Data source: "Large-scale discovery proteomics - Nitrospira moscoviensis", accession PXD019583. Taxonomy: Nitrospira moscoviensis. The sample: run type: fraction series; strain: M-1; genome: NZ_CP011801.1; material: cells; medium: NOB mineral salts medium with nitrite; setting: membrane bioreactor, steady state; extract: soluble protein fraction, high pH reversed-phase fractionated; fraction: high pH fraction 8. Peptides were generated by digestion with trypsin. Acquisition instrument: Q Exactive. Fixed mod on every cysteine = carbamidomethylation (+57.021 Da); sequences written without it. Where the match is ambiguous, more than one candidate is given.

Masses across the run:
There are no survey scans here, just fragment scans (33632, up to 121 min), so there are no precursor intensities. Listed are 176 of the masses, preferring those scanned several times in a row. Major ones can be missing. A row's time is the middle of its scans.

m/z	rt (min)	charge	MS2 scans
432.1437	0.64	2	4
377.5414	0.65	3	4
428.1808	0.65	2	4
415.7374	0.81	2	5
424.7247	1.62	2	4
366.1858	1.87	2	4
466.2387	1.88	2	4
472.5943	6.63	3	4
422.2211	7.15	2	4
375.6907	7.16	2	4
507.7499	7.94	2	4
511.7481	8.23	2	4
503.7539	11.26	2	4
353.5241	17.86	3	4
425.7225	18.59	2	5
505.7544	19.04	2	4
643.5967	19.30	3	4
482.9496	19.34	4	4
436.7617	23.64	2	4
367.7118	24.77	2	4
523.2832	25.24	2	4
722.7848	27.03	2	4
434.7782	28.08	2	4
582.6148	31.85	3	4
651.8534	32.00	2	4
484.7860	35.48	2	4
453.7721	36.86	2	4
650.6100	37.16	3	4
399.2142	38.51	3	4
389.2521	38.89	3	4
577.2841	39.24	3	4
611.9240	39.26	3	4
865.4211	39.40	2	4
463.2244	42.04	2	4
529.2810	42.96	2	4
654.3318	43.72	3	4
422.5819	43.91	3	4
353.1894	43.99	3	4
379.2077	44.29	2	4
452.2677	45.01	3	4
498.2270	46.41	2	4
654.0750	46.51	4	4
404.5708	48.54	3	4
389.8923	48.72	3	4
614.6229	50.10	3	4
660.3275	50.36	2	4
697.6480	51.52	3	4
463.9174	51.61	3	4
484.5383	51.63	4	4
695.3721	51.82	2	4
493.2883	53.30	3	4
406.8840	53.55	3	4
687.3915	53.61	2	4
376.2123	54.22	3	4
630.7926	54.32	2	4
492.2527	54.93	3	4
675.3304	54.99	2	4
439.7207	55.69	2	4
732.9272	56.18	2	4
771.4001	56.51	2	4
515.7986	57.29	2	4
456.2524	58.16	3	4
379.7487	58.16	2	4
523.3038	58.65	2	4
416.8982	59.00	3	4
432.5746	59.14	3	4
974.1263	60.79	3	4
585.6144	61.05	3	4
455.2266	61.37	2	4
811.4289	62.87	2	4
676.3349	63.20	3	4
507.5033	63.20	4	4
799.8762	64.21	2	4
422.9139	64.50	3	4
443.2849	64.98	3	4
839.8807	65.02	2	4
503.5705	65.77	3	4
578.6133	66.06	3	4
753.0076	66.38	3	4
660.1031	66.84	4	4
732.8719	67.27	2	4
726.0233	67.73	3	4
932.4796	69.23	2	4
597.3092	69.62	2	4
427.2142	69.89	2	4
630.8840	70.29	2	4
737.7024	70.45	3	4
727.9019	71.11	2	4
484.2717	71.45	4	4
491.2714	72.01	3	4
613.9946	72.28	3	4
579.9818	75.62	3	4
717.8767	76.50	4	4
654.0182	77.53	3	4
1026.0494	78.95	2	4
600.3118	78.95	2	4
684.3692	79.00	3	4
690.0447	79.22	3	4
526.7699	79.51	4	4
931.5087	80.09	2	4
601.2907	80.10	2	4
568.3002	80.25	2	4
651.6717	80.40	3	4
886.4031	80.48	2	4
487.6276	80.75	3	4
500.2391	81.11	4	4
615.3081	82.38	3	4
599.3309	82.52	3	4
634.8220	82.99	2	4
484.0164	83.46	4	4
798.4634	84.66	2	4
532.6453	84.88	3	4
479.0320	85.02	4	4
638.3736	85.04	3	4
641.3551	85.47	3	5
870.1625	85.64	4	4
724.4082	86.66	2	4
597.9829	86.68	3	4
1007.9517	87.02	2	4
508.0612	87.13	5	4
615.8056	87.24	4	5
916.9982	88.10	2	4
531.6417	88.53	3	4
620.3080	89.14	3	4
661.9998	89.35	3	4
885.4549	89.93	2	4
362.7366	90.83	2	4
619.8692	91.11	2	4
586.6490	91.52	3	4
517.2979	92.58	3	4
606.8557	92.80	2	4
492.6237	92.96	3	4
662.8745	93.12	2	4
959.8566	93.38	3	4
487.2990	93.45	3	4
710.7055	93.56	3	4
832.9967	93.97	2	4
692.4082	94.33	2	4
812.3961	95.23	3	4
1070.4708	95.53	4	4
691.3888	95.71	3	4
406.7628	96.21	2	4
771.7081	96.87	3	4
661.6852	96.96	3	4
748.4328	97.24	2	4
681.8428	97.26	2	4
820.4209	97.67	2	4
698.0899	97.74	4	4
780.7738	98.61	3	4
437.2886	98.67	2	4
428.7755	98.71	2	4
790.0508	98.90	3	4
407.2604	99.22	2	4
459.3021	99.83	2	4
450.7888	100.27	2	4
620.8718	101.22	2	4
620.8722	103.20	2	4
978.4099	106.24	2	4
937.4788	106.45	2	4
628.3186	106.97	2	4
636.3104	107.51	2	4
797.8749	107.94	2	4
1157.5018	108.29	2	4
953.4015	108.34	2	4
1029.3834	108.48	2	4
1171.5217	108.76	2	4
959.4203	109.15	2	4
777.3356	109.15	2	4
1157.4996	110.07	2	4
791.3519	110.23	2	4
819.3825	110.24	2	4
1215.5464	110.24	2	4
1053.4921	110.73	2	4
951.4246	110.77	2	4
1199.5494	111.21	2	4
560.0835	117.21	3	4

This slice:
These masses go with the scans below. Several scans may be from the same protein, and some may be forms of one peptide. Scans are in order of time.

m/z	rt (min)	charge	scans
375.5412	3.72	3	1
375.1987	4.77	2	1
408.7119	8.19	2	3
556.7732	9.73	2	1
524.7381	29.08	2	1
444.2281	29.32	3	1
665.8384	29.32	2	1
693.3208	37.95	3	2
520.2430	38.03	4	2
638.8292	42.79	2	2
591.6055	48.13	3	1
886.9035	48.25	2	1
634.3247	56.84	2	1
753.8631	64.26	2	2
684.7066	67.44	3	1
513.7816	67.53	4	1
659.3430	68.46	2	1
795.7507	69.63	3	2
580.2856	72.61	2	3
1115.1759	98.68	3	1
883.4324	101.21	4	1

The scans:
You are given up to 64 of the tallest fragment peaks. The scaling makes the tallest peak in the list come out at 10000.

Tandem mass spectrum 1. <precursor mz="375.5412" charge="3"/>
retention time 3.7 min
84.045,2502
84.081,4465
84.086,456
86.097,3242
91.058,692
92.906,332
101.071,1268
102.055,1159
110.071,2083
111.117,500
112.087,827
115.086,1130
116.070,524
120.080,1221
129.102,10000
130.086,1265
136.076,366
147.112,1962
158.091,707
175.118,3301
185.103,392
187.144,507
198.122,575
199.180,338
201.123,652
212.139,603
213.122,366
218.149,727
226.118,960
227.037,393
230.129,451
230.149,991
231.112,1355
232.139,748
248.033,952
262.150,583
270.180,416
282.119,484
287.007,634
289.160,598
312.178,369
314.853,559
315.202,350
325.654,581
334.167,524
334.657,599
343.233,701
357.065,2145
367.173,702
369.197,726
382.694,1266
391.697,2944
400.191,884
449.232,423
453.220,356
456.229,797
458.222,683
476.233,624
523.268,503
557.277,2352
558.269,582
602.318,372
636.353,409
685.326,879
Candidate sequences:
  TKLPQTSHGR [very high]
From: Uncharacterized protein (NITMOv2_3097, A0A0K2GEW9)
What each peak is: imm K-NH3 (84.081), y1 (175.118), imm L/I (86.097), y7++ (391.697), imm Q-NH3 (84.045), y5 (557.277), imm H (110.071), imm Q (101.071), y7-H2O++ (382.694), b2 (230.149), imm R-NH3 (112.087), y4 (456.229), y2 (232.139), y3 (369.197), y1-NH3 (158.091), b3 (343.233), b2-H2O (212.139), y6-NH3++ (334.657), y6-H2O++ (334.167), internal SHG (282.119), y3++ (185.103), b2-NH3 (213.122)

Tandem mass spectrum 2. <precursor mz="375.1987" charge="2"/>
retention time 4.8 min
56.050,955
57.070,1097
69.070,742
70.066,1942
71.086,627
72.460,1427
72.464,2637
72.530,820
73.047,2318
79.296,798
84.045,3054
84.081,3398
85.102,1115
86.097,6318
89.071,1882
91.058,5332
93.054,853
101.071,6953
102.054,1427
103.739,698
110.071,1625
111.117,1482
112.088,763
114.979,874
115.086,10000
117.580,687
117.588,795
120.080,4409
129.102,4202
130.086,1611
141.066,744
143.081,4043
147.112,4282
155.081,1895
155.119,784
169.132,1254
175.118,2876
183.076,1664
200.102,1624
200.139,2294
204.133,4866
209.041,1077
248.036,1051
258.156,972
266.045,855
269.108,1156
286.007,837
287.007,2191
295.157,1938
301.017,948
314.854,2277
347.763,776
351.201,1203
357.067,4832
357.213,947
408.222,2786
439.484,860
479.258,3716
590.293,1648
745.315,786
Candidate sequences:
  AAQAGFGK [very high]
From: Putative Peptidase M20 (NITMOv2_4593, A0A0K2GJ51)
What each peak is: a2 (115.086), imm Q (101.071), y2 (204.133), imm F (120.080), y1 (147.112), y1-H2O (129.102), b2 (143.081), y5 (479.258), imm K-NH3 (84.081), imm Q-NH3 (84.045), y4 (408.222), y6-NH3 (590.293), y1-NH3 (130.086), y3 (351.201)

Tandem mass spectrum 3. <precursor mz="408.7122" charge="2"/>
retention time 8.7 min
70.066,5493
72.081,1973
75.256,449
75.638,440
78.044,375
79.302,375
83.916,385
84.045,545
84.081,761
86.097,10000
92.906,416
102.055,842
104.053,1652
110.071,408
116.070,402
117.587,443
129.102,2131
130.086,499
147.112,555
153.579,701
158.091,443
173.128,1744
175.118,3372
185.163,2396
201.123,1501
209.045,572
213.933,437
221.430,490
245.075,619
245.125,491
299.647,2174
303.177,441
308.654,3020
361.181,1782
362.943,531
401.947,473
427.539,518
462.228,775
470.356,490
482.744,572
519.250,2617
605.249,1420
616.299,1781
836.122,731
Candidate sequences:
  ISPGTADR [very high]
From: NADH-quinone oxidoreductase, membrane subunit L (nuoL, A0A0K2G6W3)
What each peak is: imm L/I (86.097), imm P (70.066), y1 (175.118), y6++ (308.654), y5 (519.250), y6-H2O++ (299.647), y3 (361.181), y6 (616.299), a2 (173.128), b2 (201.123), y4 (462.228), y1-NH3 (158.091)

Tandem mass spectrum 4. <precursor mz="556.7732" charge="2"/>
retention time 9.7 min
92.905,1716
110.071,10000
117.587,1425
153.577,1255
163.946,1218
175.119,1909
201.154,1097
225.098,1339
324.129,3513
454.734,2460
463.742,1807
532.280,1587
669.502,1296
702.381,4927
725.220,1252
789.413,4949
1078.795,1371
Candidate sequences:
  DAHSGLTGGAAR [high]
From: Putative Peptidase M20 (NITMOv2_4593, A0A0K2GJ51)
What each peak is: imm H (110.071), y9 (789.413), y8 (702.381), b3 (324.129), y10-H2O++ (454.734), y1 (175.119), y10++ (463.742), y6 (532.280), internal HS (225.098)

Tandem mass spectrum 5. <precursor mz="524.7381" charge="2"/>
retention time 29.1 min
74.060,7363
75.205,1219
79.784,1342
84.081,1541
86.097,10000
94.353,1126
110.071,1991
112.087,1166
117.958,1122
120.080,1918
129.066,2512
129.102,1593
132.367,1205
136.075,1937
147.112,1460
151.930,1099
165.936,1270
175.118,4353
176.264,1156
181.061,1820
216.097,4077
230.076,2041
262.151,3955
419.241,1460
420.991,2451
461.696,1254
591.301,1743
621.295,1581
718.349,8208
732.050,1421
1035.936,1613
Candidate sequences:
  TNDPSDIMR [very high]
From: Putative Peptidase M20 (NITMOv2_4593, A0A0K2GJ51)
What each peak is: imm L/I (86.097), y6 (718.349), a1 (74.060), y1 (175.118), b2 (216.097), internal ND (230.076), y5 (621.295), y3 (419.241), imm R-NH3 (112.087)

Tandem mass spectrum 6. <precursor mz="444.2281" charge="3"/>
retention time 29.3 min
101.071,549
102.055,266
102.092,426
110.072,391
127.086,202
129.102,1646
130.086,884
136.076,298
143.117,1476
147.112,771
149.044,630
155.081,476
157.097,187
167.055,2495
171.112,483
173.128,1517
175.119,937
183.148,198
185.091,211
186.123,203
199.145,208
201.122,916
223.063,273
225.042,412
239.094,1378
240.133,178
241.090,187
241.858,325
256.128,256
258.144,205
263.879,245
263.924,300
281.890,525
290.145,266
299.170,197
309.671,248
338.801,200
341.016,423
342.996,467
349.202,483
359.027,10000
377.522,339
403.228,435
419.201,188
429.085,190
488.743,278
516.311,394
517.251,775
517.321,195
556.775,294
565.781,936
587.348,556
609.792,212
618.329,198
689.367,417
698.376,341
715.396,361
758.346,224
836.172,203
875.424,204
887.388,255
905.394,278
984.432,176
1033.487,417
Against scan 3, this peptide measures about 514.25 Da heavier. Recurring here: that scan's b2. Shifted by that mass, divided by the ion's charge: that scan's y1 to 689.367 (y5 here), y3 to 875.424 (y7 here), y5 to 1033.487 (y9 here), y6++ to 565.781 (y10++ here).
Candidate sequences:
  ISPGTADRWAEK [very high]
From: NADH-quinone oxidoreductase, membrane subunit L (nuoL, A0A0K2G6W3)
What each peak is: y1-H2O (129.102), a2 (173.128), y10++ (565.781), b2 (201.122), y1-NH3 (130.086), y9++ (517.251), y1 (147.112), y5 (689.367), y9 (1033.487), y10+++ (377.522), y10-H2O++ (556.775), y8++ (488.743), imm E (102.055), y2-H2O (258.144), y7 (875.424)

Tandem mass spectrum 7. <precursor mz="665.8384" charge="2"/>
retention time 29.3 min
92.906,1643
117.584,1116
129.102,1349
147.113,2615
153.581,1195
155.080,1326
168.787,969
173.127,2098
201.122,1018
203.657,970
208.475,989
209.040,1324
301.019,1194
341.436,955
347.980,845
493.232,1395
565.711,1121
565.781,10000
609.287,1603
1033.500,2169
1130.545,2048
Same neutral mass as scan 6, in a different charge state and at about the same time. Recurring here: scan 6's b2, y1, y9 and y10++.
Candidate sequences:
  ISPGTADRWAEK [high]
From: NADH-quinone oxidoreductase, membrane subunit L (nuoL, A0A0K2G6W3)
What each peak is: y10++ (565.781), y1 (147.113), y9 (1033.500), a2 (173.127), y10 (1130.545), y11++ (609.287), y1-H2O (129.102), internal PG (155.080), b2 (201.122)

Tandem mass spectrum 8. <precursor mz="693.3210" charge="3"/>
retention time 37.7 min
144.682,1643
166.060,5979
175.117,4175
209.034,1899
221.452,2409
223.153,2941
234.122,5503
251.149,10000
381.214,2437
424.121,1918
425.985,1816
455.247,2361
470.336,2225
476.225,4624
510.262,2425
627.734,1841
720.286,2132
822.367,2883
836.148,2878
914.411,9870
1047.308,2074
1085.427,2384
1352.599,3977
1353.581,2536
Candidate sequences:
  LHPSGPHPGLSDEEDSTFR [high]
From: Uncharacterized protein (NITMOv2_3097, A0A0K2GEW9)
What each peak is: b2 (251.149), y17++ (914.411), internal PSGPH (476.225), y1 (175.117), y12 (1352.599), a2 (223.153), y15++ (822.367), y4 (510.262), y9 (1085.427)

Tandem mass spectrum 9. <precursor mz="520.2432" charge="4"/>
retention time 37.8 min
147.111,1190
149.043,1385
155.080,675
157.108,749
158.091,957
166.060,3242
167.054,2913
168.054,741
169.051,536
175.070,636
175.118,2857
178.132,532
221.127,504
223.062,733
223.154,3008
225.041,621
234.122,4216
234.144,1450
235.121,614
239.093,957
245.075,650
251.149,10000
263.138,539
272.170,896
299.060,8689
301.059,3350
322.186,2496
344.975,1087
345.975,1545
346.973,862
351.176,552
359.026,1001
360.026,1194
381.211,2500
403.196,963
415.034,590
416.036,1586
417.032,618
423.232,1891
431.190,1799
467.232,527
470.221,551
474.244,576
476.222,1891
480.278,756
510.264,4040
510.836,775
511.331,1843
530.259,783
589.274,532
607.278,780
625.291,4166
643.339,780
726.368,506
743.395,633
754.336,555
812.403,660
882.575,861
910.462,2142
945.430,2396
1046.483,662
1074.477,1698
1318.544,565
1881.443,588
The same neutral mass as scan 8, in a different charge state and at about the same time. The peaks in common include that scan's b2, y1 and y4.
Candidate sequences:
  LHPSGPHPGLSDEEDSTFR [high]
From: Uncharacterized protein (NITMOv2_3097, A0A0K2GEW9)
What each peak is: b2 (251.149), y5 (625.291), y4 (510.264), a2 (223.154), y1 (175.118), y2 (322.186), y3 (423.232), internal PSGPH (476.222), y1-NH3 (158.091), y5-H2O (607.278), y1-H2O (157.108), b5-H2O (474.244), y6 (754.336), internal PGLSD (470.221), b7 (726.368)

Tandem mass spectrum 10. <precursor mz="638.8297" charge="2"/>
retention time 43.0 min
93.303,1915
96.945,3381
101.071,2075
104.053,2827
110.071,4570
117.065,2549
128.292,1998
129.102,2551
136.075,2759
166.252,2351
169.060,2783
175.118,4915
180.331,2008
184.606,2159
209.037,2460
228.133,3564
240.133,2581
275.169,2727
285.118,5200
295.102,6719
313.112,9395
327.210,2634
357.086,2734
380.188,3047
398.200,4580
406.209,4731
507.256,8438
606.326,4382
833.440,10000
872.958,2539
Candidate sequences:
  EGGSIGAVVTMQK [high]
From: Putative Peptidase M20 (NITMOv2_4593, A0A0K2GJ51)
What each peak is: b4-H2O (313.112), y4 (507.256), y3 (406.209), y5 (606.326), internal GAV (228.133), imm M (104.053), b2-H2O (169.060), y2 (275.169), y1-H2O (129.102), imm Q (101.071)

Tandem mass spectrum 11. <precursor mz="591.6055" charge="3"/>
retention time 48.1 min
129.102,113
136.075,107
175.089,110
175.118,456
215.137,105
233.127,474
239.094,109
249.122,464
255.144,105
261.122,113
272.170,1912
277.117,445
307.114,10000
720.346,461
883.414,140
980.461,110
Candidate sequences:
  FEIEEADNHSTLDPR [low]
From: Uncharacterized protein (NITMOv2_3097, A0A0K2GEW9), if the peptide is right
What each peak is: y2 (272.170), a2 (249.122), y1 (175.118), b2 (277.117), y2-NH3 (255.144)

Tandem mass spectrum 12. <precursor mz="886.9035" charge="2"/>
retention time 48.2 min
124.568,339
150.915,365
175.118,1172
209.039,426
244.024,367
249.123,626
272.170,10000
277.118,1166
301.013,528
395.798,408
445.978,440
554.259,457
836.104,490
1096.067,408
Candidate sequences:
  FEIEEADNHSTLDPR [low]
From: Uncharacterized protein (NITMOv2_3097, A0A0K2GEW9), if the peptide is right
What each peak is: y2 (272.170), y1 (175.118), b2 (277.118), a2 (249.123), y10-H2O++ (554.259)

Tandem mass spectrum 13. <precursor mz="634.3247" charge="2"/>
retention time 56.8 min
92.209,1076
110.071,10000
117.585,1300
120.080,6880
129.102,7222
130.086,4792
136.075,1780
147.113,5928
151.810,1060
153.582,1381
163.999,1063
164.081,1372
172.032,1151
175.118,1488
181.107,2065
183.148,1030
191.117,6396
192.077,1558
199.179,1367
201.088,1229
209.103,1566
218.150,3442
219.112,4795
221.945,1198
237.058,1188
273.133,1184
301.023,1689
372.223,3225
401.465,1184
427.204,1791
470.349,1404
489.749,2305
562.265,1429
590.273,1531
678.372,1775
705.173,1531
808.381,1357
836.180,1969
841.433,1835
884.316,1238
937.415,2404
Candidate sequences:
  AFAHYFAELAK [very high]
From: Putative Peptidase M20 (NITMOv2_4593, A0A0K2GJ51)
What each peak is: imm H (110.071), y1-H2O (129.102), imm F (120.080), a2 (191.117), y1 (147.113), b2 (219.112), y1-NH3 (130.086), y2 (218.150), b8 (937.415), y8++ (489.749), internal AH-CO (181.107), y7 (841.433), b4 (427.204), imm Y (136.075), y6 (678.372), internal AH (209.103), b5 (590.273), b7 (808.381), internal AE (201.088)

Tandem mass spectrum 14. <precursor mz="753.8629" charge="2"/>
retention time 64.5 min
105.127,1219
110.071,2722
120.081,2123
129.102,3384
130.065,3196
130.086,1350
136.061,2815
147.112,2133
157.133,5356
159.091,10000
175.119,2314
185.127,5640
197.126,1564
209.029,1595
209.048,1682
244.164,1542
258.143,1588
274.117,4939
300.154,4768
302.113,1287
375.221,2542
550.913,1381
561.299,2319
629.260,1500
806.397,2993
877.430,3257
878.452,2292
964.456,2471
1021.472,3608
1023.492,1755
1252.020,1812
Candidate sequences:
  LADWGSAGSTWVEK [very high]
From: NADH-quinone oxidoreductase, membrane subunit L (nuoL, A0A0K2G6W3)
What each peak is: imm W (159.091), b2 (185.127), a2 (157.133), internal DW-CO (274.117), b3 (300.154), y1-H2O (129.102), y8 (877.430), y7 (806.397), y3 (375.221), y9 (964.456), y4 (561.299), y1 (147.112), y2-H2O (258.143), y1-NH3 (130.086), internal DW (302.113)

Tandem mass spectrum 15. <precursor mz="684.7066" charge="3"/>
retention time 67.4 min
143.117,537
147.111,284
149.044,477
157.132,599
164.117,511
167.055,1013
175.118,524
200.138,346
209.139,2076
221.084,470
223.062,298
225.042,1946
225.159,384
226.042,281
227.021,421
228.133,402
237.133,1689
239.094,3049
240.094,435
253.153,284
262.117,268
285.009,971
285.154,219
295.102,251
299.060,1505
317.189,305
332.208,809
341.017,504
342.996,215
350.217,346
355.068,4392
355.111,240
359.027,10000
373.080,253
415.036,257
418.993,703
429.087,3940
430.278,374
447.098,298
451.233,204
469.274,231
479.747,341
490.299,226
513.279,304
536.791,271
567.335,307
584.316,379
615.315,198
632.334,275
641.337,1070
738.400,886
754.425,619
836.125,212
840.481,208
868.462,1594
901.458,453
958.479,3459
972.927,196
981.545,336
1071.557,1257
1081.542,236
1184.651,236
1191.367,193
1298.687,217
Candidate sequences:
  HVIYAGLNIIGYGNHLAAR [very high]
From: NADH-quinone oxidoreductase, membrane subunit L (nuoL, A0A0K2G6W3)
What each peak is: y9 (958.479), a2 (209.139), b2 (237.133), b8 (868.462), y10 (1071.557), b6 (641.337), y7 (738.400), b3-H2O (332.208), b7 (754.425), y1 (175.118), y8 (901.458), b5 (584.316), y4 (430.278), b3 (350.217), y9++ (479.747), b9 (981.545), y5 (567.335), y3 (317.189), b4 (513.279), y11 (1184.651), internal GLN (285.154), y12 (1298.687), y8++ (451.233)

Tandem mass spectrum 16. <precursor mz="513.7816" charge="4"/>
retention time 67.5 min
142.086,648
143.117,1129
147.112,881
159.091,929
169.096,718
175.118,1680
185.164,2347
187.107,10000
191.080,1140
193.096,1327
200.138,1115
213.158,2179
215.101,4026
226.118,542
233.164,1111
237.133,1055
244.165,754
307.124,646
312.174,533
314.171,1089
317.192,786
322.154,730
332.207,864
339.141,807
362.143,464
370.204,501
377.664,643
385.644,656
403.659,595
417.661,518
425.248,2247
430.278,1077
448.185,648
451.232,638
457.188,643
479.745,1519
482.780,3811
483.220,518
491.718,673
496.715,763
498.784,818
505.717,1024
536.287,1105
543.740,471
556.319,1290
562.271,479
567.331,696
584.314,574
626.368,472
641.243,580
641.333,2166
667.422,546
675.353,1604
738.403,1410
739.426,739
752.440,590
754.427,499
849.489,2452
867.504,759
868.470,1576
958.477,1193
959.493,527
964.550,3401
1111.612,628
The same neutral mass as scan 15, at another charge and at about the same time. Shared peaks include that scan's y1, y3, y4, y5, y7, y8++, y9 and y9++.
Candidate sequences:
  HVIYAGLNIIGYGNHLAAR [very high]
From: NADH-quinone oxidoreductase, membrane subunit L (nuoL, A0A0K2G6W3)
What each peak is: b6 (641.333), y1 (175.118), b8 (868.470), y9++ (479.745), y7 (738.403), a5 (556.319), y9 (958.477), y10++ (536.287), y4 (430.278), b2 (237.133), b3-H2O (332.207), y3 (317.192), y5 (567.331), y8++ (451.232), b5 (584.314), b6-H2O++ (312.174), b7 (754.427)

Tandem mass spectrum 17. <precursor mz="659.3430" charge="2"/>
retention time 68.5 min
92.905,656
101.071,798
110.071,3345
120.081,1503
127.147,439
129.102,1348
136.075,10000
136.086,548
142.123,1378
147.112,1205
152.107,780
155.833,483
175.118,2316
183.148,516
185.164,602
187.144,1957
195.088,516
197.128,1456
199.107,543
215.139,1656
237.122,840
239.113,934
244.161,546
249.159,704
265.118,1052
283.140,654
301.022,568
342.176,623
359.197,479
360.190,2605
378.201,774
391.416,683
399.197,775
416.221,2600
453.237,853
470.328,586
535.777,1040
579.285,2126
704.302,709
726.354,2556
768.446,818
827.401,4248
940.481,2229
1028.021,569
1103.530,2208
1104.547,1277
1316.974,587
Candidate sequences:
  LTYLTFYGPSR [very high]
From: NADH-quinone oxidoreductase, membrane subunit L (nuoL, A0A0K2G6W3)
What each peak is: imm Y (136.075), y7 (827.401), b3-H2O (360.190), y4 (416.221), y6 (726.354), y1 (175.118), y8 (940.481), y9 (1103.530), y5 (579.285), a2 (187.144), b2 (215.139), imm F (120.081), b2-H2O (197.128), internal TY (265.118), internal TY-CO (237.122), y4-NH3 (399.197), b3 (378.201), y3-NH3 (342.176), y3 (359.197)

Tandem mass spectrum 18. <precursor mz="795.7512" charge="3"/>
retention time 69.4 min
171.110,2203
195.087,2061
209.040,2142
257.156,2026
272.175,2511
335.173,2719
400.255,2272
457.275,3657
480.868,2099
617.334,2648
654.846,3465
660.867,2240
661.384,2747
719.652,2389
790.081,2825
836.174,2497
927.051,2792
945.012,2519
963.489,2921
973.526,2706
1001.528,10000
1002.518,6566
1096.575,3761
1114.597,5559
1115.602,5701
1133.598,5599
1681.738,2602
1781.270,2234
Candidate sequences:
  IWARPTFEIHGLTGGYQGPGVK isolated at M+1 [high]
From: Putative Peptidase M20 (NITMOv2_4593, A0A0K2GJ51)
What each peak is: b8 (1001.528), y12-H2O (1115.602), y12 (1133.598), b9 (1114.597), b9-H2O (1096.575), y5 (457.275), b11++ (654.846), y10 (963.489), a8 (973.526), b10-H2O++ (617.334), a2 (272.175), y4 (400.255), internal HG (195.087)

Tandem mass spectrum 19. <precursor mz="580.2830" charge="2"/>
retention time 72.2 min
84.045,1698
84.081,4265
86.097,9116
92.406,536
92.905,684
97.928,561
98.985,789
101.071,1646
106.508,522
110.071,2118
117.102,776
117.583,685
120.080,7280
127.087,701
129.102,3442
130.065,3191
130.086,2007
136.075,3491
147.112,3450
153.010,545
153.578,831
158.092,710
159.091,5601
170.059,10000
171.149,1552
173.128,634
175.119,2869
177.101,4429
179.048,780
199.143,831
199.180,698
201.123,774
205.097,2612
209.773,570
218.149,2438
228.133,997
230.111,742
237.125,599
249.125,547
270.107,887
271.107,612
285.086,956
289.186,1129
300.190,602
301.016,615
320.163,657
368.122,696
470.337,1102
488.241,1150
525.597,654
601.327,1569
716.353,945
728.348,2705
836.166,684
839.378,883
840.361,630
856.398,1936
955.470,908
Candidate sequences:
  GFVQGFWYR [high]
From: Uncharacterized protein (NITMOv2_3097, A0A0K2GEW9)
What each peak is: imm F (120.080), imm W (159.091), a2 (177.101), imm Y (136.075), y1 (175.119), y5 (728.348), b2 (205.097), y6 (856.398), imm Q-NH3 (84.045), imm Q (101.071), y7 (955.470), y6-NH3 (839.378), y1-NH3 (158.092)

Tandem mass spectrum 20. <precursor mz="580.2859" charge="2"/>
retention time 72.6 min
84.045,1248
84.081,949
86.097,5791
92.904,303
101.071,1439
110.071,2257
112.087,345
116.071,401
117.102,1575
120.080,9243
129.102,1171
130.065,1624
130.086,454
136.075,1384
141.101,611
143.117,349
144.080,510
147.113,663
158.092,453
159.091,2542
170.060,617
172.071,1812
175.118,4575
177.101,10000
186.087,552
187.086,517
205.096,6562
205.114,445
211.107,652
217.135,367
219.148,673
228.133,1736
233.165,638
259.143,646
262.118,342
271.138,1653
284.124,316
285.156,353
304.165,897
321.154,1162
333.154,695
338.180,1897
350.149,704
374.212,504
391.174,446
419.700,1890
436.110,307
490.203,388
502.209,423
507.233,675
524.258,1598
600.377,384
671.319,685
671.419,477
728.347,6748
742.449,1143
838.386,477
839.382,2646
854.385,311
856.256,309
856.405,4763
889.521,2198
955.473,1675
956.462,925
The same precursor as scan 19 and at about the same time. Shared peaks include scan 19's b2, y1, y5, y6 and y7.
Candidate sequences:
  GFVQGFWYR [very high]
From: Uncharacterized protein (NITMOv2_3097, A0A0K2GEW9)
What each peak is: a2 (177.101), imm F (120.080), y5 (728.347), b2 (205.096), y6 (856.405), y1 (175.118), y6-NH3 (839.382), imm W (159.091), y2 (338.180), internal VQ (228.133), y7 (955.473), y3 (524.258), imm Q (101.071), imm Y (136.075), imm Q-NH3 (84.045), y2-NH3 (321.154), b3 (304.165), internal WY (350.149), internal QGF (333.154), y4 (671.319), y3-NH3 (507.233), internal QG (186.087), b2-H2O (187.086), y1-NH3 (158.092), internal GFW (391.174), internal VQG (285.156), imm R-NH3 (112.087)
Likely co-fragmented peptide: NGVFAALLAQR, charge 2, m/z 580.33; its peaks: b2 (172.071), b3 (271.138), y3 (374.212), y5 (600.377), y6 (671.419), y7 (742.449), y8 (889.521)

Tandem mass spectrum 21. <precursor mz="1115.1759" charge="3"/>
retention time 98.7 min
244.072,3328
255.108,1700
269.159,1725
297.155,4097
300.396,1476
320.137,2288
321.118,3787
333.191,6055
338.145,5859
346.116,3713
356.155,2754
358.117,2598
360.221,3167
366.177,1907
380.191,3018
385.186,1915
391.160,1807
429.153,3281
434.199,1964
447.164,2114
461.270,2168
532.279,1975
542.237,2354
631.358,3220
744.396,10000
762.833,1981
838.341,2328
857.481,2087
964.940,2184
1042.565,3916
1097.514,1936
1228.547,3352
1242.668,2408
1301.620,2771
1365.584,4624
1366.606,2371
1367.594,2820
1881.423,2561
Candidate sequences:
  FKGQMMGGMGGEAGMASAAEAMAQGQLPWTAAAK isolated at M+1 [low]
From: Light-independent protochlorophyllide reductase subunit B-like C-terminal domain-containing protein (NITMOv2_0362, A0A0K2G763), if the peptide is right
What each peak is: y7 (744.396), b3 (333.191), y10 (1042.565), y4 (360.221), y29-NH3++ (1367.594), y5 (461.270), y8 (857.481), internal PWT (385.186)

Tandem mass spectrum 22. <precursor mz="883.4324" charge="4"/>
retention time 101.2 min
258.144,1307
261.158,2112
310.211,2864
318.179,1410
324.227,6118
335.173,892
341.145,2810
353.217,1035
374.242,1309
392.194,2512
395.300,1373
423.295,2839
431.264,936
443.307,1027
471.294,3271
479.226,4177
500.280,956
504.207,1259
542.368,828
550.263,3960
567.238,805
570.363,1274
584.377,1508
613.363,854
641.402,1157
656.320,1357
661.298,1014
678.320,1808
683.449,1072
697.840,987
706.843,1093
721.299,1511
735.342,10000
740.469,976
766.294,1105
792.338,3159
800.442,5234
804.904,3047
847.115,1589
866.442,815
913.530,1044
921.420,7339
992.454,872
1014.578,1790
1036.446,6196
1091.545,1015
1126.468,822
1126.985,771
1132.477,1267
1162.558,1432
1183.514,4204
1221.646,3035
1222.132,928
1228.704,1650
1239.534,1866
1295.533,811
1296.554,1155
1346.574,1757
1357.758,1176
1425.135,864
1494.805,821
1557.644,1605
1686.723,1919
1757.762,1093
Candidate sequences:
  VPILFLGLSLPEHGYHAPNEYFDWGQASGGMK [very high]
From: Putative Peptidase M20 (NITMOv2_4593, A0A0K2GJ51)
What each peak is: y8 (735.342), y9 (921.420), y10 (1036.446), internal PIL (324.227), y11 (1183.514), y5 (479.226), y6 (550.263), internal PILF (471.294), b3 (310.211), b4 (423.295), internal PNE (341.145), y4 (392.194), internal LF (261.158), y15 (1686.723), y22++ (1239.534), y7 (678.320), y12 (1346.574), internal PEHGYH (721.299), internal PILFL (584.377), internal FLG (318.179), a4 (395.300), internal ILF (374.242), internal GLS (258.144), b5 (570.363), internal PNEY (504.207), internal PILFLG (641.402), y16 (1757.762), b6 (683.449), y7-NH3 (661.298), b7 (740.469), internal LFLG (431.264), y3 (335.173), a5 (542.368)

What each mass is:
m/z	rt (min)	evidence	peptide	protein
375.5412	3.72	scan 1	TKLPQTSHGR	Uncharacterized protein (A0A0K2GEW9)
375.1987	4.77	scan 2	AAQAGFGK	Putative Peptidase M20 (A0A0K2GJ51)
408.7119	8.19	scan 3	ISPGTADR	nuoL
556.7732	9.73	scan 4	DAHSGLTGGAAR	Putative Peptidase M20 (A0A0K2GJ51)
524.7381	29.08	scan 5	TNDPSDIMR	Putative Peptidase M20 (A0A0K2GJ51)
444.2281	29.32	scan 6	ISPGTADRWAEK	nuoL
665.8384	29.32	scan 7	ISPGTADRWAEK	nuoL
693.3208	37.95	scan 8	LHPSGPHPGLSDEEDSTFR	Uncharacterized protein (A0A0K2GEW9)
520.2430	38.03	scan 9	LHPSGPHPGLSDEEDSTFR	Uncharacterized protein (A0A0K2GEW9)
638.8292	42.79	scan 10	EGGSIGAVVTMQK	Putative Peptidase M20 (A0A0K2GJ51)
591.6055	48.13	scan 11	FEIEEADNHSTLDPR (uncertain)	Uncharacterized protein (A0A0K2GEW9), if the peptide is right
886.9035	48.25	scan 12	FEIEEADNHSTLDPR (uncertain)	Uncharacterized protein (A0A0K2GEW9), if the peptide is right
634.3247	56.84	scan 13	AFAHYFAELAK	Putative Peptidase M20 (A0A0K2GJ51)
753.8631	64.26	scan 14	LADWGSAGSTWVEK	nuoL
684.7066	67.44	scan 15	HVIYAGLNIIGYGNHLAAR	nuoL
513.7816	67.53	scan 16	HVIYAGLNIIGYGNHLAAR	nuoL
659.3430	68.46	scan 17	LTYLTFYGPSR	nuoL
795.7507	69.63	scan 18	IWARPTFEIHGLTGGYQGPGVK isolated at M+1	Putative Peptidase M20 (A0A0K2GJ51)
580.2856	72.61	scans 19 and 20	GFVQGFWYR	Uncharacterized protein (A0A0K2GEW9)
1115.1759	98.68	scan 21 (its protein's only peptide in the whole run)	FKGQMMGGMGGEAGMASAAEAMAQGQLPWTAAAK isolated at M+1 (uncertain)	Light-independent protochlorophyllide reductase subunit B-like C-terminal domain-containing protein (A0A0K2G763), if the peptide is right (rests on one peptide)
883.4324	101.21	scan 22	VPILFLGLSLPEHGYHAPNEYFDWGQASGGMK	Putative Peptidase M20 (A0A0K2GJ51)

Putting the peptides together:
- Scans 1, 8, 9, 19 and 20: 3 peptides of Uncharacterized protein (NITMOv2_3097, A0A0K2GEW9). These scans cover residues 179-188 and 213-240 of its 262 residues. Scans 11 and 12 may belong here too.
- Scans 2, 4, 5, 10, 13, 18 and 22: 7 peptides of Putative Peptidase M20 (NITMOv2_4593, A0A0K2GJ51). These scans cover residues 210-221, 283-291, 293-314, 379-386, 393-405 and 409-451 of its 455 residues.
- Scans 3, 6, 7, 14, 15, 16 and 17: 5 peptides of NADH-quinone oxidoreductase, membrane subunit L (nuoL, A0A0K2G6W3). These scans cover residues 432-442, 529-540 and 591-623 of its 657 residues.